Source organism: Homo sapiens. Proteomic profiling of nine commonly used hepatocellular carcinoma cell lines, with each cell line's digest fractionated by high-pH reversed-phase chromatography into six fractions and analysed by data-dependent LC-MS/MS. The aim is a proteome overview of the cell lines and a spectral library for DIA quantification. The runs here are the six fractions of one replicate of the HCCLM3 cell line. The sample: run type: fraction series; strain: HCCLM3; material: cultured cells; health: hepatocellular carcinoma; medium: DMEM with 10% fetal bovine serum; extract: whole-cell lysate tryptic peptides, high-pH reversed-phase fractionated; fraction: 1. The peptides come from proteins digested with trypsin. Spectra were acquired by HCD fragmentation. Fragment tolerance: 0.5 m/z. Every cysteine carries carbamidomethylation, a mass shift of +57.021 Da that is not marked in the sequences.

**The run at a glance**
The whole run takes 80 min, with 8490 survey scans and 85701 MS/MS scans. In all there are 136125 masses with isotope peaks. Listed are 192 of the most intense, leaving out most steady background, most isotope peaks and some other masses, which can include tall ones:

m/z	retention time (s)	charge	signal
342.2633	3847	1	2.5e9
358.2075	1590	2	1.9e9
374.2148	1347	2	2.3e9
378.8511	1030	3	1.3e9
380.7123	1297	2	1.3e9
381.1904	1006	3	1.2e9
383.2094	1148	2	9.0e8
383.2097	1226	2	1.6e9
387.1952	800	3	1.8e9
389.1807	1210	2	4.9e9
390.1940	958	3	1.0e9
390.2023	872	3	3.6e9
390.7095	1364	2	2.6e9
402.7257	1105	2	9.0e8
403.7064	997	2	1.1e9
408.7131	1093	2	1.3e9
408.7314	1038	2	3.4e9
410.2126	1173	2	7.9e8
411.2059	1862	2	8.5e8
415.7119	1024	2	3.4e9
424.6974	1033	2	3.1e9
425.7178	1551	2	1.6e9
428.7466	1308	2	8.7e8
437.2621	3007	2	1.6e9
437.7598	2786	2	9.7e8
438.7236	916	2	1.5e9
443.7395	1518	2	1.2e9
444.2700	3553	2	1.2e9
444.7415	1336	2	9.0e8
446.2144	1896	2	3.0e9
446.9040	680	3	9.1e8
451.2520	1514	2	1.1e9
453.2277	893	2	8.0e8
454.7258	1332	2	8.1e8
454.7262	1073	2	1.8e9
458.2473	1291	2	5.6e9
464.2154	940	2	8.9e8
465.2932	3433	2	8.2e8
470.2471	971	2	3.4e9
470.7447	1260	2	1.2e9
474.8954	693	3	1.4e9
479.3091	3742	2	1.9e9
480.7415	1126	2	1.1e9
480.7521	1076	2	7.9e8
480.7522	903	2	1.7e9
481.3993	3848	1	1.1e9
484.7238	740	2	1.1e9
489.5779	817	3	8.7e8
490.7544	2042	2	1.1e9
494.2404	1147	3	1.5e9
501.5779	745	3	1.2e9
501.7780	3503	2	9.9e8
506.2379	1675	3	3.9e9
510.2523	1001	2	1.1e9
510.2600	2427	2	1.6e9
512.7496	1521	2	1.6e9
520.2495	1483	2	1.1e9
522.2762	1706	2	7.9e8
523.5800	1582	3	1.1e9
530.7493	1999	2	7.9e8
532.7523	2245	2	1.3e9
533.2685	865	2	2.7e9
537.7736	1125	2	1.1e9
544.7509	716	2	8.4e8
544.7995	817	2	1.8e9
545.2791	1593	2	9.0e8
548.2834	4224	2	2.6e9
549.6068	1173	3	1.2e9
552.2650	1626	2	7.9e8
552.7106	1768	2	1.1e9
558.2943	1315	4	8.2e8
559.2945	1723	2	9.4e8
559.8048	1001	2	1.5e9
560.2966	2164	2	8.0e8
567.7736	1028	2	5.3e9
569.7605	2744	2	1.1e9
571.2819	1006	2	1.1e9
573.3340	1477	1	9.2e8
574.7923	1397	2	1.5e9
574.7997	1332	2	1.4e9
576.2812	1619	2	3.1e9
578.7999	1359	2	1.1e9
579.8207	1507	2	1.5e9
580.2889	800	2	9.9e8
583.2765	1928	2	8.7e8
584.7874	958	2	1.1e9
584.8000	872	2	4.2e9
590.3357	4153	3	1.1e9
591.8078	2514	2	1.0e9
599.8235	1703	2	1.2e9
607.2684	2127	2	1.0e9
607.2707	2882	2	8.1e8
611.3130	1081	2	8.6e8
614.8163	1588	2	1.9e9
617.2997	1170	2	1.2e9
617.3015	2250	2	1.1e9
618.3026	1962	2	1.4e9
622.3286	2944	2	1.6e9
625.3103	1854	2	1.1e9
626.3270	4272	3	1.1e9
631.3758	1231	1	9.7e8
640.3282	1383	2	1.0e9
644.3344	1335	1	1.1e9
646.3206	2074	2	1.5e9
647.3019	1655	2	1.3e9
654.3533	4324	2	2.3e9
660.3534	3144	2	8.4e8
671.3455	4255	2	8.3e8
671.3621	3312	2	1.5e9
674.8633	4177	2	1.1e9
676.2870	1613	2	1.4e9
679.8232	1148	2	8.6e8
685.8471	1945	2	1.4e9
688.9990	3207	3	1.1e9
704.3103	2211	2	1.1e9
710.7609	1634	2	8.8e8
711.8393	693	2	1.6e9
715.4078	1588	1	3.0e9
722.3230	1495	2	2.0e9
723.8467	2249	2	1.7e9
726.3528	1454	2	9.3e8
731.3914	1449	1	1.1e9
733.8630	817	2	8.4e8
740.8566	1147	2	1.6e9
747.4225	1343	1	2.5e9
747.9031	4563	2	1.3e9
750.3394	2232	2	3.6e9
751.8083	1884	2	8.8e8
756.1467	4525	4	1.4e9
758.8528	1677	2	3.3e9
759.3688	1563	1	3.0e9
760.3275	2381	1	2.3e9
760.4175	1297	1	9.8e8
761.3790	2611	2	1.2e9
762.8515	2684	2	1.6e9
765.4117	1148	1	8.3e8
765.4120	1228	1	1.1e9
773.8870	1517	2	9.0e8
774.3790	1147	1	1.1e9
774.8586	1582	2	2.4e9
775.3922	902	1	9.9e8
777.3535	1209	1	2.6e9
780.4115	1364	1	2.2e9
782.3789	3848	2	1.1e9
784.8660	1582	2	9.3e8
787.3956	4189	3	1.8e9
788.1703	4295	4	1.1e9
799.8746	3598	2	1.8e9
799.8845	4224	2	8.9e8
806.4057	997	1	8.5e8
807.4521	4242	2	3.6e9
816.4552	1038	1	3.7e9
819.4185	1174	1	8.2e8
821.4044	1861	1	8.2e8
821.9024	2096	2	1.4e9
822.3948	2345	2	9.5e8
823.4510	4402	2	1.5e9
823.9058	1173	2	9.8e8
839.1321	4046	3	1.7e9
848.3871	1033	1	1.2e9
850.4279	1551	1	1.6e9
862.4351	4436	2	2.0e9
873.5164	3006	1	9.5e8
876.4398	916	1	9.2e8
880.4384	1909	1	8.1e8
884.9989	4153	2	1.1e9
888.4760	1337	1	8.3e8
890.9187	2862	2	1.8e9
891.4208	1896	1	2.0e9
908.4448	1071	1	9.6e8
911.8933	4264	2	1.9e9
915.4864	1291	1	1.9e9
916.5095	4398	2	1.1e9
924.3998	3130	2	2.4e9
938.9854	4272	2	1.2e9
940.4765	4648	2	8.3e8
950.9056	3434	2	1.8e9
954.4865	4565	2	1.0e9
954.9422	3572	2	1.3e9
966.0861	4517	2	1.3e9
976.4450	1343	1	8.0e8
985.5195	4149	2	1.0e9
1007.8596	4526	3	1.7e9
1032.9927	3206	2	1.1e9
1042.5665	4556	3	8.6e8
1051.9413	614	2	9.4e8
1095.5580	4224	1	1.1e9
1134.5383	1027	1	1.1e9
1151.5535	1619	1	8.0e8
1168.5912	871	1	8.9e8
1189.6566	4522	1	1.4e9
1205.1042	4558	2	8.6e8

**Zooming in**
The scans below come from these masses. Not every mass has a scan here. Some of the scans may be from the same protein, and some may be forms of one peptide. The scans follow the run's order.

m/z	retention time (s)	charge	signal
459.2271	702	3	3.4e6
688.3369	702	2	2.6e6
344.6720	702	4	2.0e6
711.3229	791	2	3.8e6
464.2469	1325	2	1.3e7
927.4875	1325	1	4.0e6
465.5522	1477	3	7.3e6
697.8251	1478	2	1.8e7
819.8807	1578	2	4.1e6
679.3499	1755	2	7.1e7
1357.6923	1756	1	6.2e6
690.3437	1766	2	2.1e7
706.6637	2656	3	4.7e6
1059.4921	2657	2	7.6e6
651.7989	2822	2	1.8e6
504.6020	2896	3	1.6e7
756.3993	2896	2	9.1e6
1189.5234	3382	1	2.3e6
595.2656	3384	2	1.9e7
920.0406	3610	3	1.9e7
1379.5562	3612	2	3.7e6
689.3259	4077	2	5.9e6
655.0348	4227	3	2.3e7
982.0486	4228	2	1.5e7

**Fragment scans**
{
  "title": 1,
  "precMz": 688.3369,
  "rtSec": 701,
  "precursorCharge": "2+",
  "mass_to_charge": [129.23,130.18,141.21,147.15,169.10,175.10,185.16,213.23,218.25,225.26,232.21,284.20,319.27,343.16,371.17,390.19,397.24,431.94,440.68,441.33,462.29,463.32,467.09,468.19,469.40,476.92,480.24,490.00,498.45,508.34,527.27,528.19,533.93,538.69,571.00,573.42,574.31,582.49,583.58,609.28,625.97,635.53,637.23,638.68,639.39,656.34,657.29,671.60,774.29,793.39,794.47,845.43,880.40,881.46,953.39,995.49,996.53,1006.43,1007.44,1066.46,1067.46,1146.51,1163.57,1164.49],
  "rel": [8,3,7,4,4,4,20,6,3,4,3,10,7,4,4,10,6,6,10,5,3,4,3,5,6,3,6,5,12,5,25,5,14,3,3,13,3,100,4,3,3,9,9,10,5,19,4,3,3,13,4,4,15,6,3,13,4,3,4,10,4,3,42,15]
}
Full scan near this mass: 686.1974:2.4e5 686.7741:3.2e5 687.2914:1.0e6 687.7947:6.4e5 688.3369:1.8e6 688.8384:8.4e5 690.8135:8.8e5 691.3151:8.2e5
Assigned peaks:
175.10	y1
232.21	y2
319.27	y3
390.19	y4
527.27	y5
656.34	y6
793.39	y7
397.24	y7^2+
880.40	y8
440.68	y8^2+
995.49	y9
498.45	y9^2+
1066.46	y10
533.93	y10^2+
1163.57	y11
582.49	y11^2+
638.68	y12^2+
213.23	b2
1146.51	y11-NH3
185.16	a2
528.19	y5 13C
657.29	y6 13C
794.47	y7 13C
881.46	y8 13C
996.53	y9 13C
1067.46	y10 13C
1164.49	y11 13C
Putative IDs:
- VLPADSHEHASGR (very high, 99%)
Source protein: Patatin-like phospholipase domain-containing protein 2 (PNPLA2, Q96AD5)

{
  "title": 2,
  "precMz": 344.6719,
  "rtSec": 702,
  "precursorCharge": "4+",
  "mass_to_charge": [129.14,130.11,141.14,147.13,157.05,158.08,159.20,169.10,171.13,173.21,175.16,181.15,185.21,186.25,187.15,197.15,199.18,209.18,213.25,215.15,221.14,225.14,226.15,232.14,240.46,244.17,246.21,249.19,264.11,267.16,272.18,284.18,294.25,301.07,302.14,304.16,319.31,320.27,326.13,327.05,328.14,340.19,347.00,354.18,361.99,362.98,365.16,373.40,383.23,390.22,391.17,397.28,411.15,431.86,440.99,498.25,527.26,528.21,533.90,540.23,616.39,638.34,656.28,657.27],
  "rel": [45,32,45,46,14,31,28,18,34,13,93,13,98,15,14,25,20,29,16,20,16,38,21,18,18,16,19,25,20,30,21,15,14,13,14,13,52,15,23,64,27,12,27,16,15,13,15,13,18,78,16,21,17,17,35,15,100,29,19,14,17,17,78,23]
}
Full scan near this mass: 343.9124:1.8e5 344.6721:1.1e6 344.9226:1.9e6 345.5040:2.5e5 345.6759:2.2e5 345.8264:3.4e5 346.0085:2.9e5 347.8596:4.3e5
The same neutral mass as scan 1, in a different charge state and at about the same time. Shared peaks include scan 1's y3, y4, y5, y6, y7^2+, y8^2+, y9^2+ and y10^2+.
Assigned peaks:
175.16	y1
232.14	y2
319.31	y3
390.22	y4
527.26	y5
656.28	y6
397.28	y7^2+
440.99	y8^2+
498.25	y9^2+
533.90	y10^2+
213.25	b2
215.15	y2-NH3
302.14	y3-NH3
185.21	a2
391.17	y4 13C
528.21	y5 13C
657.27	y6 13C
Putative IDs:
- VLPADSHEHASGR (very high, 99%)
Source protein: Patatin-like phospholipase domain-containing protein 2 (PNPLA2, Q96AD5)

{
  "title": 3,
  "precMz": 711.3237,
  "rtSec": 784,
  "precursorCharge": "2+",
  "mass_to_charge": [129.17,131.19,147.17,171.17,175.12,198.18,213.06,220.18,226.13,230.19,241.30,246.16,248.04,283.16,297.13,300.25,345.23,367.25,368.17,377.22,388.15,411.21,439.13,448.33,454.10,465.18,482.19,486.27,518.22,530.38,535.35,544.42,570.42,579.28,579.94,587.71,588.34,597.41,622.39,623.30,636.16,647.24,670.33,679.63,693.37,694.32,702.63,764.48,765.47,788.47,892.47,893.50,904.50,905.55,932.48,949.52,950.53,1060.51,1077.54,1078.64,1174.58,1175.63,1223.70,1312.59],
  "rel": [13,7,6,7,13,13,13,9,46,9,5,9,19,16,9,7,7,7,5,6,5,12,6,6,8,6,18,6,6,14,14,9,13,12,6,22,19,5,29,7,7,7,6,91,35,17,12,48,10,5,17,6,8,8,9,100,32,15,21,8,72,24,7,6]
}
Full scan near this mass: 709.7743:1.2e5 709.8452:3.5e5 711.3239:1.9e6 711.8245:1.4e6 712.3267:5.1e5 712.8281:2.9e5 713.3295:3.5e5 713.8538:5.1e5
Assigned peaks:
175.12	y1
377.22	y3
448.33	y4
535.35	y5
622.39	y6
693.37	y7
764.48	y8
892.47	y9
949.52	y10
1077.54	y11
1174.58	y12
587.71	y12^2+
248.04	b2
345.23	b3
518.22	y5-NH3
932.48	y10-NH3
1060.51	y11-NH3
230.19	b2-H2O
220.18	a2
530.38	y11-H2O^2+ or b5
702.63	precursor-H2O^2+
623.30	y6 13C
694.32	y7 13C
765.47	y8 13C
893.50	y9 13C
950.53	y10 13C
1078.64	y11 13C
1175.63	y12 13C
Putative IDs:
- SCPQGQAASSATTR (very high, 99%)
Source protein: Fas-activated serine/threonine kinase (FASTK, Q14296)

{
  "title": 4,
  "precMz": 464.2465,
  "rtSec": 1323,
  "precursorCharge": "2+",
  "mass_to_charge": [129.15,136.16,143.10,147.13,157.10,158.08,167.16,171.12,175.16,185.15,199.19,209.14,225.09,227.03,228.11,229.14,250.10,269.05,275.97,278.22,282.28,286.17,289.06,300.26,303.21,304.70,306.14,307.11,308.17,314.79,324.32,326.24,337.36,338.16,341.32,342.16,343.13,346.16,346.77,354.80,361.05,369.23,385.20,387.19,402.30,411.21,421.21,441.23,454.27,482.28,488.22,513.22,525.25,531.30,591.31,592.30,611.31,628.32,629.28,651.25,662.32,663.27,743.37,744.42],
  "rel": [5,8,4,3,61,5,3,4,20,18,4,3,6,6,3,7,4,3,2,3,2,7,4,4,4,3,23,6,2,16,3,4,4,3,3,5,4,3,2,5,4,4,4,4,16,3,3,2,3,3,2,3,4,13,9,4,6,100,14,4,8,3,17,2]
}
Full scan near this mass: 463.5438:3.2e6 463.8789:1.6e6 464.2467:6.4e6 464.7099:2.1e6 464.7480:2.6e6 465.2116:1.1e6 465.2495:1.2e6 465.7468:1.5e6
Assigned peaks:
175.16	y1
303.21	y2
402.30	y3
531.30	y4
628.32	y5
314.79	y5^2+
743.37	y6
185.15	b2
300.26	b3
286.17	y2-NH3
385.20	y3-NH3
611.31	y5-NH3
167.16	b2-H2O
157.10	a2
629.28	y5 13C
744.42	y6 13C
Putative IDs:
- AIDPEVQR (very high, 99%)
Source protein: Testin (TES, Q9UGI8)

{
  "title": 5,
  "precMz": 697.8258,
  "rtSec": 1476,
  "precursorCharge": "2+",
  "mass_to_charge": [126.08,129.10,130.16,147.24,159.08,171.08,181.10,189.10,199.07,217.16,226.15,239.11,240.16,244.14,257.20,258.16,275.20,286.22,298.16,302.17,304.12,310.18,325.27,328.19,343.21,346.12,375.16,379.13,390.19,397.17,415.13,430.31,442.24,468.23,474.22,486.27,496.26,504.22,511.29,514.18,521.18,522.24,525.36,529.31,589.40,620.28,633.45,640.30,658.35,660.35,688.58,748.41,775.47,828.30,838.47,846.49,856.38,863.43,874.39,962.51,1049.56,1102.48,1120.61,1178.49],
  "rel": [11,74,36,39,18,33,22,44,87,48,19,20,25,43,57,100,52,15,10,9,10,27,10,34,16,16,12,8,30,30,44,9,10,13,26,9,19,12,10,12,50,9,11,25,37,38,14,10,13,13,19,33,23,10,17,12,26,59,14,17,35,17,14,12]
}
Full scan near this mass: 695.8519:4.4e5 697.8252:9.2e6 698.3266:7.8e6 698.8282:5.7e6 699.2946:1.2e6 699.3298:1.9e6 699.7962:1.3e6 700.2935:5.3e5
Assigned peaks:
147.24	y1
275.20	y2
390.19	y3
521.18	y4
620.28	y5
748.41	y6
863.43	y7
962.51	y8
1049.56	y9
525.36	y9^2+
1178.49	y10
633.45	y11^2+
217.16	b2
346.12	b3
775.47	b7
874.39	b8
1120.61	b10
129.10	y1-H2O
257.20	y2-H2O
258.16	y2-NH3
199.07	b2-H2O
328.19	b3-H2O
415.13	b4-H2O
514.18	b5-H2O
856.38	b8-H2O
1102.48	b10-H2O
189.10	a2
504.22	a5 or y4-NH3
522.24	y4 13C
Putative IDs:
- ESESVDKVMDQK (very high, 99%)
Source protein: Heterogeneous nuclear ribonucleoprotein D0 (HNRNPD, Q14103)

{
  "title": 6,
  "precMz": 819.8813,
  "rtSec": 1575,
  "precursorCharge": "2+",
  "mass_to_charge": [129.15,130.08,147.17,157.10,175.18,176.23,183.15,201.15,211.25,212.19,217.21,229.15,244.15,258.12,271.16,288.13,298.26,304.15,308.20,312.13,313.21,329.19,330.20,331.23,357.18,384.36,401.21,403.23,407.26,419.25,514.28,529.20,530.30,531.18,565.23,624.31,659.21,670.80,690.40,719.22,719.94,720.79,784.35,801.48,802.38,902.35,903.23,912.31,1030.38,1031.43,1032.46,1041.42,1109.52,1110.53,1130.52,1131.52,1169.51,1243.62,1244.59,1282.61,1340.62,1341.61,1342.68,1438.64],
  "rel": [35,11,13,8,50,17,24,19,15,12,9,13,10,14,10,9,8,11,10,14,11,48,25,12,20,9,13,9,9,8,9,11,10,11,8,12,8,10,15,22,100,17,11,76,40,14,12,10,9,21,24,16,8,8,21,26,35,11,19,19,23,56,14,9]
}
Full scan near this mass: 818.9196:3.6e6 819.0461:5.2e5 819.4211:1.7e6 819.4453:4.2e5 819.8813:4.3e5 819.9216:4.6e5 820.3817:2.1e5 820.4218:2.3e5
Assigned peaks: none
Putative IDs: unidentified

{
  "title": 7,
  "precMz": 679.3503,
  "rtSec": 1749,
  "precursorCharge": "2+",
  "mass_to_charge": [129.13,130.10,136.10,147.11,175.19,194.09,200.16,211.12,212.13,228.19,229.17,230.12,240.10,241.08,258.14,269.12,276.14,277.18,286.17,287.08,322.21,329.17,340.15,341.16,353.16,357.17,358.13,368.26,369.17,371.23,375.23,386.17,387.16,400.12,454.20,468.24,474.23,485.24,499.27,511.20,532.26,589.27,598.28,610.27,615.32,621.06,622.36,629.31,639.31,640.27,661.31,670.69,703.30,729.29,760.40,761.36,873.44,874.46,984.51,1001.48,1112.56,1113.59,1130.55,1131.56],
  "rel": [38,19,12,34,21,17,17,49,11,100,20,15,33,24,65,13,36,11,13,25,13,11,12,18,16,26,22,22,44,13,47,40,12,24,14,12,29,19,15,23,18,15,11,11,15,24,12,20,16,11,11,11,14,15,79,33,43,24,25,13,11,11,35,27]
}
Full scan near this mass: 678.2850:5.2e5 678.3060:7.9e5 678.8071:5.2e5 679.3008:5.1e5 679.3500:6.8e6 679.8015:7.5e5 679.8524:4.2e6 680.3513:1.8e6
Assigned peaks:
147.11	y1
276.14	y2
375.23	y3
474.23	y4
589.27	y5
703.30	y6
760.40	y7
873.44	y8
1001.48	y9
1130.55	y10
228.19	b2
357.17	b3
485.24	b4
598.28	b5
129.13	y1-H2O
258.14	y2-H2O
984.51	y9-NH3
1112.56	y10-H2O
211.12	b2-NH3
340.15	b3-NH3
468.24	b4-NH3
200.16	a2
329.17	a3
761.36	y7 13C
874.46	y8 13C
1131.56	y10 13C
Putative IDs:
- VQEQLGNDVVEK (very high, 99%)
Source protein: Phosphomannomutase 2 (PMM2, O15305)

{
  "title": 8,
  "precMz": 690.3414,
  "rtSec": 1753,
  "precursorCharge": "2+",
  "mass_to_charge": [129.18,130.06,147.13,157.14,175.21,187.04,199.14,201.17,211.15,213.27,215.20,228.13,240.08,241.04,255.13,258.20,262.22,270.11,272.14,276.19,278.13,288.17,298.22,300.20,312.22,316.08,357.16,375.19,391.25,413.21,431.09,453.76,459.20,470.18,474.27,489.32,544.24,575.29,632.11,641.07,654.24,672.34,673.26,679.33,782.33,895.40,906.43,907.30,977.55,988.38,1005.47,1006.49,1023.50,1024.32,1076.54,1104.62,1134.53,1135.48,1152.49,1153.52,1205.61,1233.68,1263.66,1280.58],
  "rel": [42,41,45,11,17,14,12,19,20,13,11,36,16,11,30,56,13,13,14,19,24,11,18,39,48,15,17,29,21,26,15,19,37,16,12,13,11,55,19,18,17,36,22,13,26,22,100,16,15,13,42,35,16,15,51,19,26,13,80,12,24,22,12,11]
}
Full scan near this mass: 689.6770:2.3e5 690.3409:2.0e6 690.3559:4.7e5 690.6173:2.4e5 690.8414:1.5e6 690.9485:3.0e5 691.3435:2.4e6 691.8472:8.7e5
Compared with scan 7, this peptide measures about 21.98 Da heavier. The peaks in common include scan 7's b2, b3, y1, y2, y3 and y4. Shifted by that mass: scan 7's y7 to 782.33, y8 to 895.40, y9 to 1023.50, y10 to 1152.49.
Assigned peaks:
147.13	y1
276.19	y2
375.19	y3
474.27	y4
782.33	y7
895.40	y8
1023.50	y9
1152.49	y10
1280.58	y11
641.07	y11^2+
228.13	b2
357.16	b3
906.43	b8
1005.47	b9
1104.62	b10
1233.68	b11
129.18	y1-H2O
1134.53	y10-H2O
211.15	b2-NH3
988.38	b9-NH3
1205.61	a11
907.30	b8 13C
1153.52	y10 13C
Putative IDs:
- VQEQLGNDVVEK + a sodium ion in place of a proton (+21.982 Da) (site open) (high, 90%)
Source protein: Phosphomannomutase 2 (PMM2, O15305)

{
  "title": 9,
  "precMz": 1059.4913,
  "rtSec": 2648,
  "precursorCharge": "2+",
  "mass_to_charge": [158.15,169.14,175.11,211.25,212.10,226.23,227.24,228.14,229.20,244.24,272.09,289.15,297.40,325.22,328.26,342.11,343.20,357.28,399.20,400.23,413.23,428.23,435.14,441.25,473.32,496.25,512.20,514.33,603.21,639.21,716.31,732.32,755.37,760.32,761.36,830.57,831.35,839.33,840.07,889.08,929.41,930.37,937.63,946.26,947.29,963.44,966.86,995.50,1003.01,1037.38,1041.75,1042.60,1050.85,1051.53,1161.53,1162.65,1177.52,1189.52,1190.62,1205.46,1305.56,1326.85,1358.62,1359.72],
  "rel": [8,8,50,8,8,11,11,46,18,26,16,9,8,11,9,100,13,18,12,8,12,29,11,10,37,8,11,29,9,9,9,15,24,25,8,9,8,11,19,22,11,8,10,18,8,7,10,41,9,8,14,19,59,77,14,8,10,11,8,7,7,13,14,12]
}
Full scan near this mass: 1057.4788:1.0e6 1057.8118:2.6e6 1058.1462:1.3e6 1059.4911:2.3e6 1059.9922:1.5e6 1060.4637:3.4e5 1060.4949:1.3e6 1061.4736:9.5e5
Assigned peaks:
175.11	y1
289.15	y2
473.32	y4
716.31	y6
1358.62	y12
755.37	y13^2+
839.33	y15^2+
889.08	y16^2+
1003.01	y18^2+
228.14	b2
342.11	b3
441.25	b4
760.32	b7
1189.52	b11
158.15	y1-NH3
272.09	y2-NH3
211.25	b2-NH3
325.22	b3-NH3
413.23	a4
732.32	a7
1161.53	a11
830.57	y15-H2O^2+ or y7
929.41	y8 or b9-NH3
1050.85	precursor-H2O^2+
761.36	b7 13C
1190.62	b11 13C
1359.72	y12 13C
Putative IDs:
- INNVPAEGENEVNNELANR with a sodium ion in place of a proton (+21.982 Da) (unlocalised) (high, 90%)
Source protein: CYFIP-related Rac1 interactor B (CYRIB, Q9NUQ9)

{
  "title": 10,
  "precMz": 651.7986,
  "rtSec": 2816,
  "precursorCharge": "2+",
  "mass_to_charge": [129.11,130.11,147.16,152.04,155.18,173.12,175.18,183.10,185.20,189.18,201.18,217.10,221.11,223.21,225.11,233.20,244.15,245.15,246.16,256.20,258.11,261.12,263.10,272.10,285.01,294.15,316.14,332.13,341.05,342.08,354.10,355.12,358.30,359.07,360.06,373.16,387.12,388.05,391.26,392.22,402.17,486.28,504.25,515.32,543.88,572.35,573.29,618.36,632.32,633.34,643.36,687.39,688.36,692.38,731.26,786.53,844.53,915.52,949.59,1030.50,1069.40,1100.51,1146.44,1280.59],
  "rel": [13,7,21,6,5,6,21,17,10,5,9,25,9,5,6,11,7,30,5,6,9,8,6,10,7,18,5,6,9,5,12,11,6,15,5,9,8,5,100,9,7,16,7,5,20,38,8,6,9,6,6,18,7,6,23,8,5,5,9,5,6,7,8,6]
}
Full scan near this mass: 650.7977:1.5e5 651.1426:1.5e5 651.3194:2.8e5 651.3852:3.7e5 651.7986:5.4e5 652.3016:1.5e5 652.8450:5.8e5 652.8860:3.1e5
Assigned peaks:
175.18	y1
572.35	y5
687.39	y6
786.53	y7
949.59	y8
543.88	y9^2+
217.10	b2
354.10	b3
731.26	b6
189.18	a2
1100.51	a10
573.29	y5 13C
688.36	y6 13C
Putative IDs:
- SEDYVDIVQGR with a sodium ion in place of a proton (+21.982 Da) (unlocalised) (high, 90%)
Source protein: Procollagen-lysine,2-oxoglutarate 5-dioxygenase 1 (PLOD1, Q02809)

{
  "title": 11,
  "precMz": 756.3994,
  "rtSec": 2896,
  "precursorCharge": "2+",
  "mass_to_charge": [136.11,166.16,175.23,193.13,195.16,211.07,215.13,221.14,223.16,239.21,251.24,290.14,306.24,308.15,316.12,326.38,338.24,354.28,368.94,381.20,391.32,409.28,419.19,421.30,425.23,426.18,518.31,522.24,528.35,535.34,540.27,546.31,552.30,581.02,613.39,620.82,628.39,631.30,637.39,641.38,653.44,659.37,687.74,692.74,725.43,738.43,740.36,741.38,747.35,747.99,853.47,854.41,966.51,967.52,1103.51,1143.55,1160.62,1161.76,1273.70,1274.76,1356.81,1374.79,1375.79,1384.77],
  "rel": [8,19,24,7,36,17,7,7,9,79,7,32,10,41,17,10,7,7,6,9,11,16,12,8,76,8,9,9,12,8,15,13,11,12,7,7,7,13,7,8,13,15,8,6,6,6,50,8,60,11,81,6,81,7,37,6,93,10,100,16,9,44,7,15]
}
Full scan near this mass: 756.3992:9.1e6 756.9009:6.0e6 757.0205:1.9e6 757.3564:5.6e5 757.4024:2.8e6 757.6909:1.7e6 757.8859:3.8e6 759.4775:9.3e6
Assigned peaks:
175.23	y1
338.24	y2
425.23	y3
540.27	y4
653.44	y5
740.36	y6
853.47	y7
966.51	y8
1103.51	y9
552.30	y9^2+
1160.62	y10
581.02	y10^2+
1273.70	y11
637.39	y11^2+
1374.79	y12
239.21	b2
409.28	b4
546.31	b5
659.37	b6
522.24	y4-H2O
1143.55	y10-NH3
628.39	y11-H2O^2+
1356.81	y12-H2O
221.14	b2-H2O
391.32	b4-H2O
528.35	b5-H2O
641.38	b6-H2O
211.07	a2
381.20	a4
518.31	a5
747.35	precursor-H2O^2+
136.11	immonium Y
426.18	y3 13C
741.38	y6 13C
854.41	y7 13C
967.52	y8 13C
1161.76	y10 13C
1274.76	y11 13C
1375.79	y12 13C
Putative IDs:
- HTLGHLLSLDSYR (very high, 99%)
Source protein: Procollagen-lysine,2-oxoglutarate 5-dioxygenase 1 (PLOD1, Q02809)

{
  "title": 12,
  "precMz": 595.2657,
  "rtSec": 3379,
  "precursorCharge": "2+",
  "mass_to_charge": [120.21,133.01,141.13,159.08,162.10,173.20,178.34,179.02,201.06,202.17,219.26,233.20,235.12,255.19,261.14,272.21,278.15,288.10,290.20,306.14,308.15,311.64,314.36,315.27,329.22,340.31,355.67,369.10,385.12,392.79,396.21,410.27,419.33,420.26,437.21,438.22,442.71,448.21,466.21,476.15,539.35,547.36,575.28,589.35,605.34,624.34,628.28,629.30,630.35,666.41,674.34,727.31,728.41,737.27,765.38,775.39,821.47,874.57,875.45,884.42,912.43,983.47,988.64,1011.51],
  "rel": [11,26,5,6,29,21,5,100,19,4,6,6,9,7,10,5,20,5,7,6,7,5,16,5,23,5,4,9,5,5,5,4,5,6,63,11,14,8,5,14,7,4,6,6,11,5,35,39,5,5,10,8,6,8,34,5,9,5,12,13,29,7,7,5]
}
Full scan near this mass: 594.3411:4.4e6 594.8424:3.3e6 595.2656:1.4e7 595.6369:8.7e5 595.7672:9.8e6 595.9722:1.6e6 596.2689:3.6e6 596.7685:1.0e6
Assigned peaks:
179.02	y1
278.15	y2
437.21	b3
605.34	b5
765.38	b6
912.43	b7
1011.51	b8
261.14	y2-NH3
419.33	b3-H2O
420.26	b3-NH3
272.21	a2
884.42	a7
983.47	a8
120.21	immonium F
159.08	immonium W
438.22	b3 13C
Putative IDs:
- LWHPACFVC (very high, 99%)
Source protein: Testin (TES, Q9UGI8)

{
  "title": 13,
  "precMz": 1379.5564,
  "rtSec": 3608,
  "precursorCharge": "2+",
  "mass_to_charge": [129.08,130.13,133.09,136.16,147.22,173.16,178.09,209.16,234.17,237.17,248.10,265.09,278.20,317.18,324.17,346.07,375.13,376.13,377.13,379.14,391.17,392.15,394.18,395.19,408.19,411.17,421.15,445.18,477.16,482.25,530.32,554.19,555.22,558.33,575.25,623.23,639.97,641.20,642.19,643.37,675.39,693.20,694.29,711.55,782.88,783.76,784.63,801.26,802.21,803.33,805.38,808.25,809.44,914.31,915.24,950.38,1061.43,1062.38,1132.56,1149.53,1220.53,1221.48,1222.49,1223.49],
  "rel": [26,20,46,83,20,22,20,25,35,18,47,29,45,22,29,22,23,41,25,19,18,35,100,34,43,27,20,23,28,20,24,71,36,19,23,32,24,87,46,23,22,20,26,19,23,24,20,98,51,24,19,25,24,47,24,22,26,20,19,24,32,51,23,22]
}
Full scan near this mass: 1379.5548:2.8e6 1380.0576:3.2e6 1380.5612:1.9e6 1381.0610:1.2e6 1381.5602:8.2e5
Assigned peaks:
147.22	y1
234.17	y2
394.18	y3
554.19	y4
641.20	y5
801.26	y6
914.31	y7
1061.43	y8
1221.48	y9
805.38	y13^2+
1149.53	b9
1220.53	b10
129.08	y1-H2O
376.13	y3-H2O
623.23	y5-H2O
346.07	b3-H2O
575.25	b5-NH3
1132.56	b9-NH3
173.16	a2
136.16	immonium Y
395.19	y3 13C
642.19	y5 13C
802.21	y6 13C
915.24	y7 13C
1062.38	y8 13C
1222.49	y9 13C
Putative IDs:
- VTYNNFSWHASTECFLCSCCSK (very high, 99%)
Source protein: Testin (TES, Q9UGI8)

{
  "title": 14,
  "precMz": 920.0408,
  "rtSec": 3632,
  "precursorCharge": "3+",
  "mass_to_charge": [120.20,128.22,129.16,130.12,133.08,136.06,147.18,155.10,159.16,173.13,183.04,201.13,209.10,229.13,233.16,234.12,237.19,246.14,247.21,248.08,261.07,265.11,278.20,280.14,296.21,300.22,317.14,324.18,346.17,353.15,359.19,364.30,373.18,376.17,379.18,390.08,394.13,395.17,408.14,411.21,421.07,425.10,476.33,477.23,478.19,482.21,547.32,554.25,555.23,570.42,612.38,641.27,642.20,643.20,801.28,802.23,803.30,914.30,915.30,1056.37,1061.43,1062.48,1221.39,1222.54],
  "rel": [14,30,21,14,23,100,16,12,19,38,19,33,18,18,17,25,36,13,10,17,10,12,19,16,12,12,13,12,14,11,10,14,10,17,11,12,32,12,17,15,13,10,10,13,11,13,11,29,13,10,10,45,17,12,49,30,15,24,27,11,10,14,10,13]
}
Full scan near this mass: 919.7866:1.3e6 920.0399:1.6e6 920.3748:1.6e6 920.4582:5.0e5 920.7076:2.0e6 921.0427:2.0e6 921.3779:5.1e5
Same neutral mass as scan 13, in a different charge state and at about the same time. Shared peaks include that scan's y1, y2, y3, y4, y5, y6, y8 and y9.
Assigned peaks:
147.18	y1
234.12	y2
394.13	y3
554.25	y4
641.27	y5
801.28	y6
1061.43	y8
1221.39	y9
201.13	b2
364.30	b3
376.17	y3-H2O
346.17	b3-H2O
173.13	a2
120.20	immonium F
136.06	immonium Y
159.16	immonium W
555.23	y4 13C
642.20	y5 13C
802.23	y6 13C
Putative IDs:
- VTYNNFSWHASTECFLCSCCSK (very high, 99%)
Source protein: Testin (TES, Q9UGI8)

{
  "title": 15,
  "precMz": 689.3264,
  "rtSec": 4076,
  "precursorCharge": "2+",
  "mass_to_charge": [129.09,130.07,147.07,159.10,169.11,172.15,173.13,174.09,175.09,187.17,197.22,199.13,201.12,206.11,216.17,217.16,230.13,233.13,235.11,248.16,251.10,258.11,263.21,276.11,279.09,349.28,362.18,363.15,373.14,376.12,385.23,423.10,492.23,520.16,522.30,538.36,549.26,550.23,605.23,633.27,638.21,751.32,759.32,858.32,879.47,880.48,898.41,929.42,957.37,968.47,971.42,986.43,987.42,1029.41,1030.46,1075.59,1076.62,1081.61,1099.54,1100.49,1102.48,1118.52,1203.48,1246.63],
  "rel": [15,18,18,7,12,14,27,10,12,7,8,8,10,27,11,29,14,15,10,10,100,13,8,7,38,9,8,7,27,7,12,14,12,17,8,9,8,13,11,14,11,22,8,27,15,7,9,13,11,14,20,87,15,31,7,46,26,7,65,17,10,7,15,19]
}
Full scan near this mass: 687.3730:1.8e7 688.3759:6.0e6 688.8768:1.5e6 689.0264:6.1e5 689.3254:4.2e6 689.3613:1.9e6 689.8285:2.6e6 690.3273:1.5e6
Assigned peaks:
147.07	y1
248.16	y2
349.28	y3
759.32	y6
929.42	y8
986.43	y9
1099.54	y10
550.23	y10^2+
1246.63	y11
279.09	b2
1029.41	b9
129.09	y1-H2O
130.07	y1-NH3
230.13	y2-H2O
968.47	y9-H2O
1081.61	y10-H2O
251.10	a2
1102.48	a10
1203.48	a11
159.10	immonium W
987.42	y9 13C
1030.46	b9 13C
1100.49	y10 13C
Putative IDs:
- MFIGGLSWDTTK + a sodium ion in place of a proton (+21.982 Da) (site open) (high, 90%)
Source protein: Heterogeneous nuclear ribonucleoprotein D0 (HNRNPD, Q14103)

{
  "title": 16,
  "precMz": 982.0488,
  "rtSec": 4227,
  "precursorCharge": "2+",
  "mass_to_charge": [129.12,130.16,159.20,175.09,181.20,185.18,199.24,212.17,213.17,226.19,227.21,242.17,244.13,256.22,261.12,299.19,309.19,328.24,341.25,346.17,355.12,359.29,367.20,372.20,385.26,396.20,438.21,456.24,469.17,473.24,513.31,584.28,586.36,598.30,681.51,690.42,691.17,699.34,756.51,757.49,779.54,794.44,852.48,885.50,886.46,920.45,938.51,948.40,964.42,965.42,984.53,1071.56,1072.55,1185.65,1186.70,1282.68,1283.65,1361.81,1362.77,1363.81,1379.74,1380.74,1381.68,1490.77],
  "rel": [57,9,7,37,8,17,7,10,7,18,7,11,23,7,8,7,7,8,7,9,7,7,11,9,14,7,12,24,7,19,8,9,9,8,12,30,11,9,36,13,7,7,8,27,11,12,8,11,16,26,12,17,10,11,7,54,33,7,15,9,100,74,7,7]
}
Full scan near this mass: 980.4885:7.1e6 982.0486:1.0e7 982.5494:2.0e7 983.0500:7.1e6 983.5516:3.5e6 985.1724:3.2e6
Assigned peaks:
175.09	y1
359.29	y3
473.24	y4
586.36	y5
699.34	y6
756.51	y7
885.50	y8
984.53	y9
1071.56	y10
1185.65	y11
1282.68	y12
1379.74	y13
690.42	y13^2+
213.17	b2
456.24	b4
584.28	b5
1361.81	y13-H2O
1362.77	y13-NH3
438.21	b4-H2O
185.18	a2
757.49	y7 13C
886.46	y8 13C
1072.55	y10 13C
1186.70	y11 13C
1283.65	y12 13C
1363.81	y13-NH3 13C
1380.74	y13 13C
Putative IDs:
- VLKDQPPNSVEGLLNALR (very high, 99%)
Source protein: CYFIP-related Rac1 interactor B (CYRIB, Q9NUQ9)

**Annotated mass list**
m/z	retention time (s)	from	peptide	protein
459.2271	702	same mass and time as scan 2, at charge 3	VLPADSHEHASGR	PNPLA2
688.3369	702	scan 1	VLPADSHEHASGR	PNPLA2
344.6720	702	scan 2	VLPADSHEHASGR	PNPLA2
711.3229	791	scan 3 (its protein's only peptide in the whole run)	SCPQGQAASSATTR	FASTK (rests on one peptide)
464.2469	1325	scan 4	AIDPEVQR	TES
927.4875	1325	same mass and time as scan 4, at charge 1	AIDPEVQR	TES
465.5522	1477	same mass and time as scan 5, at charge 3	ESESVDKVMDQK	HNRNPD
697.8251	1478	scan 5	ESESVDKVMDQK	HNRNPD
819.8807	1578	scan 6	unassigned	-
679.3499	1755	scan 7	VQEQLGNDVVEK	PMM2
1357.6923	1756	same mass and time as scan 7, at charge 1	VQEQLGNDVVEK	PMM2
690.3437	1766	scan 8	VQEQLGNDVVEK with a sodium ion in place of a proton (+21.982 Da) (unlocalised)	PMM2
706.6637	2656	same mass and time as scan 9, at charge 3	INNVPAEGENEVNNELANR, carrying a sodium ion in place of a proton (+21.982 Da) at an undetermined site	CYRIB
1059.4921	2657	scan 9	INNVPAEGENEVNNELANR, carrying a sodium ion in place of a proton (+21.982 Da) at an undetermined site	CYRIB
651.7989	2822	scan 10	SEDYVDIVQGR plus a sodium ion in place of a proton (+21.982 Da), site not determined	PLOD1
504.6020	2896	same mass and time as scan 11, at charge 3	HTLGHLLSLDSYR	PLOD1
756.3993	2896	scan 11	HTLGHLLSLDSYR	PLOD1
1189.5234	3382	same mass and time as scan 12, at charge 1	LWHPACFVC	TES
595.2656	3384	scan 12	LWHPACFVC	TES
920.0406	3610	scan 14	VTYNNFSWHASTECFLCSCCSK	TES
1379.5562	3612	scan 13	VTYNNFSWHASTECFLCSCCSK	TES
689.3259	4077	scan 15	MFIGGLSWDTTK plus a sodium ion in place of a proton (+21.982 Da), site not determined	HNRNPD
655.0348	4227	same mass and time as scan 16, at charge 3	VLKDQPPNSVEGLLNALR	CYRIB
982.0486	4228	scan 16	VLKDQPPNSVEGLLNALR	CYRIB

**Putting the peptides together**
- Scans 4, 12, 13 and 14: 3 peptides of Testin (TES, Q9UGI8). These scans cover residues 260-268 and 367-396 of its 421 residues.
- Scans 5 and 15: 2 peptides of Heterogeneous nuclear ribonucleoprotein D0 (HNRNPD, Q14103). These scans cover residues 99-110 and 147-158 of its 355 residues.
- Scans 9 and 16: 2 peptides of CYFIP-related Rac1 interactor B (CYRIB, Q9NUQ9). These scans cover residues 168-186 and 287-304 of its 324 residues.
- Scans 10 and 11: 2 peptides of Procollagen-lysine,2-oxoglutarate 5-dioxygenase 1 (PLOD1, Q02809). These scans cover residues 431-441 and 500-512 of its 727 residues.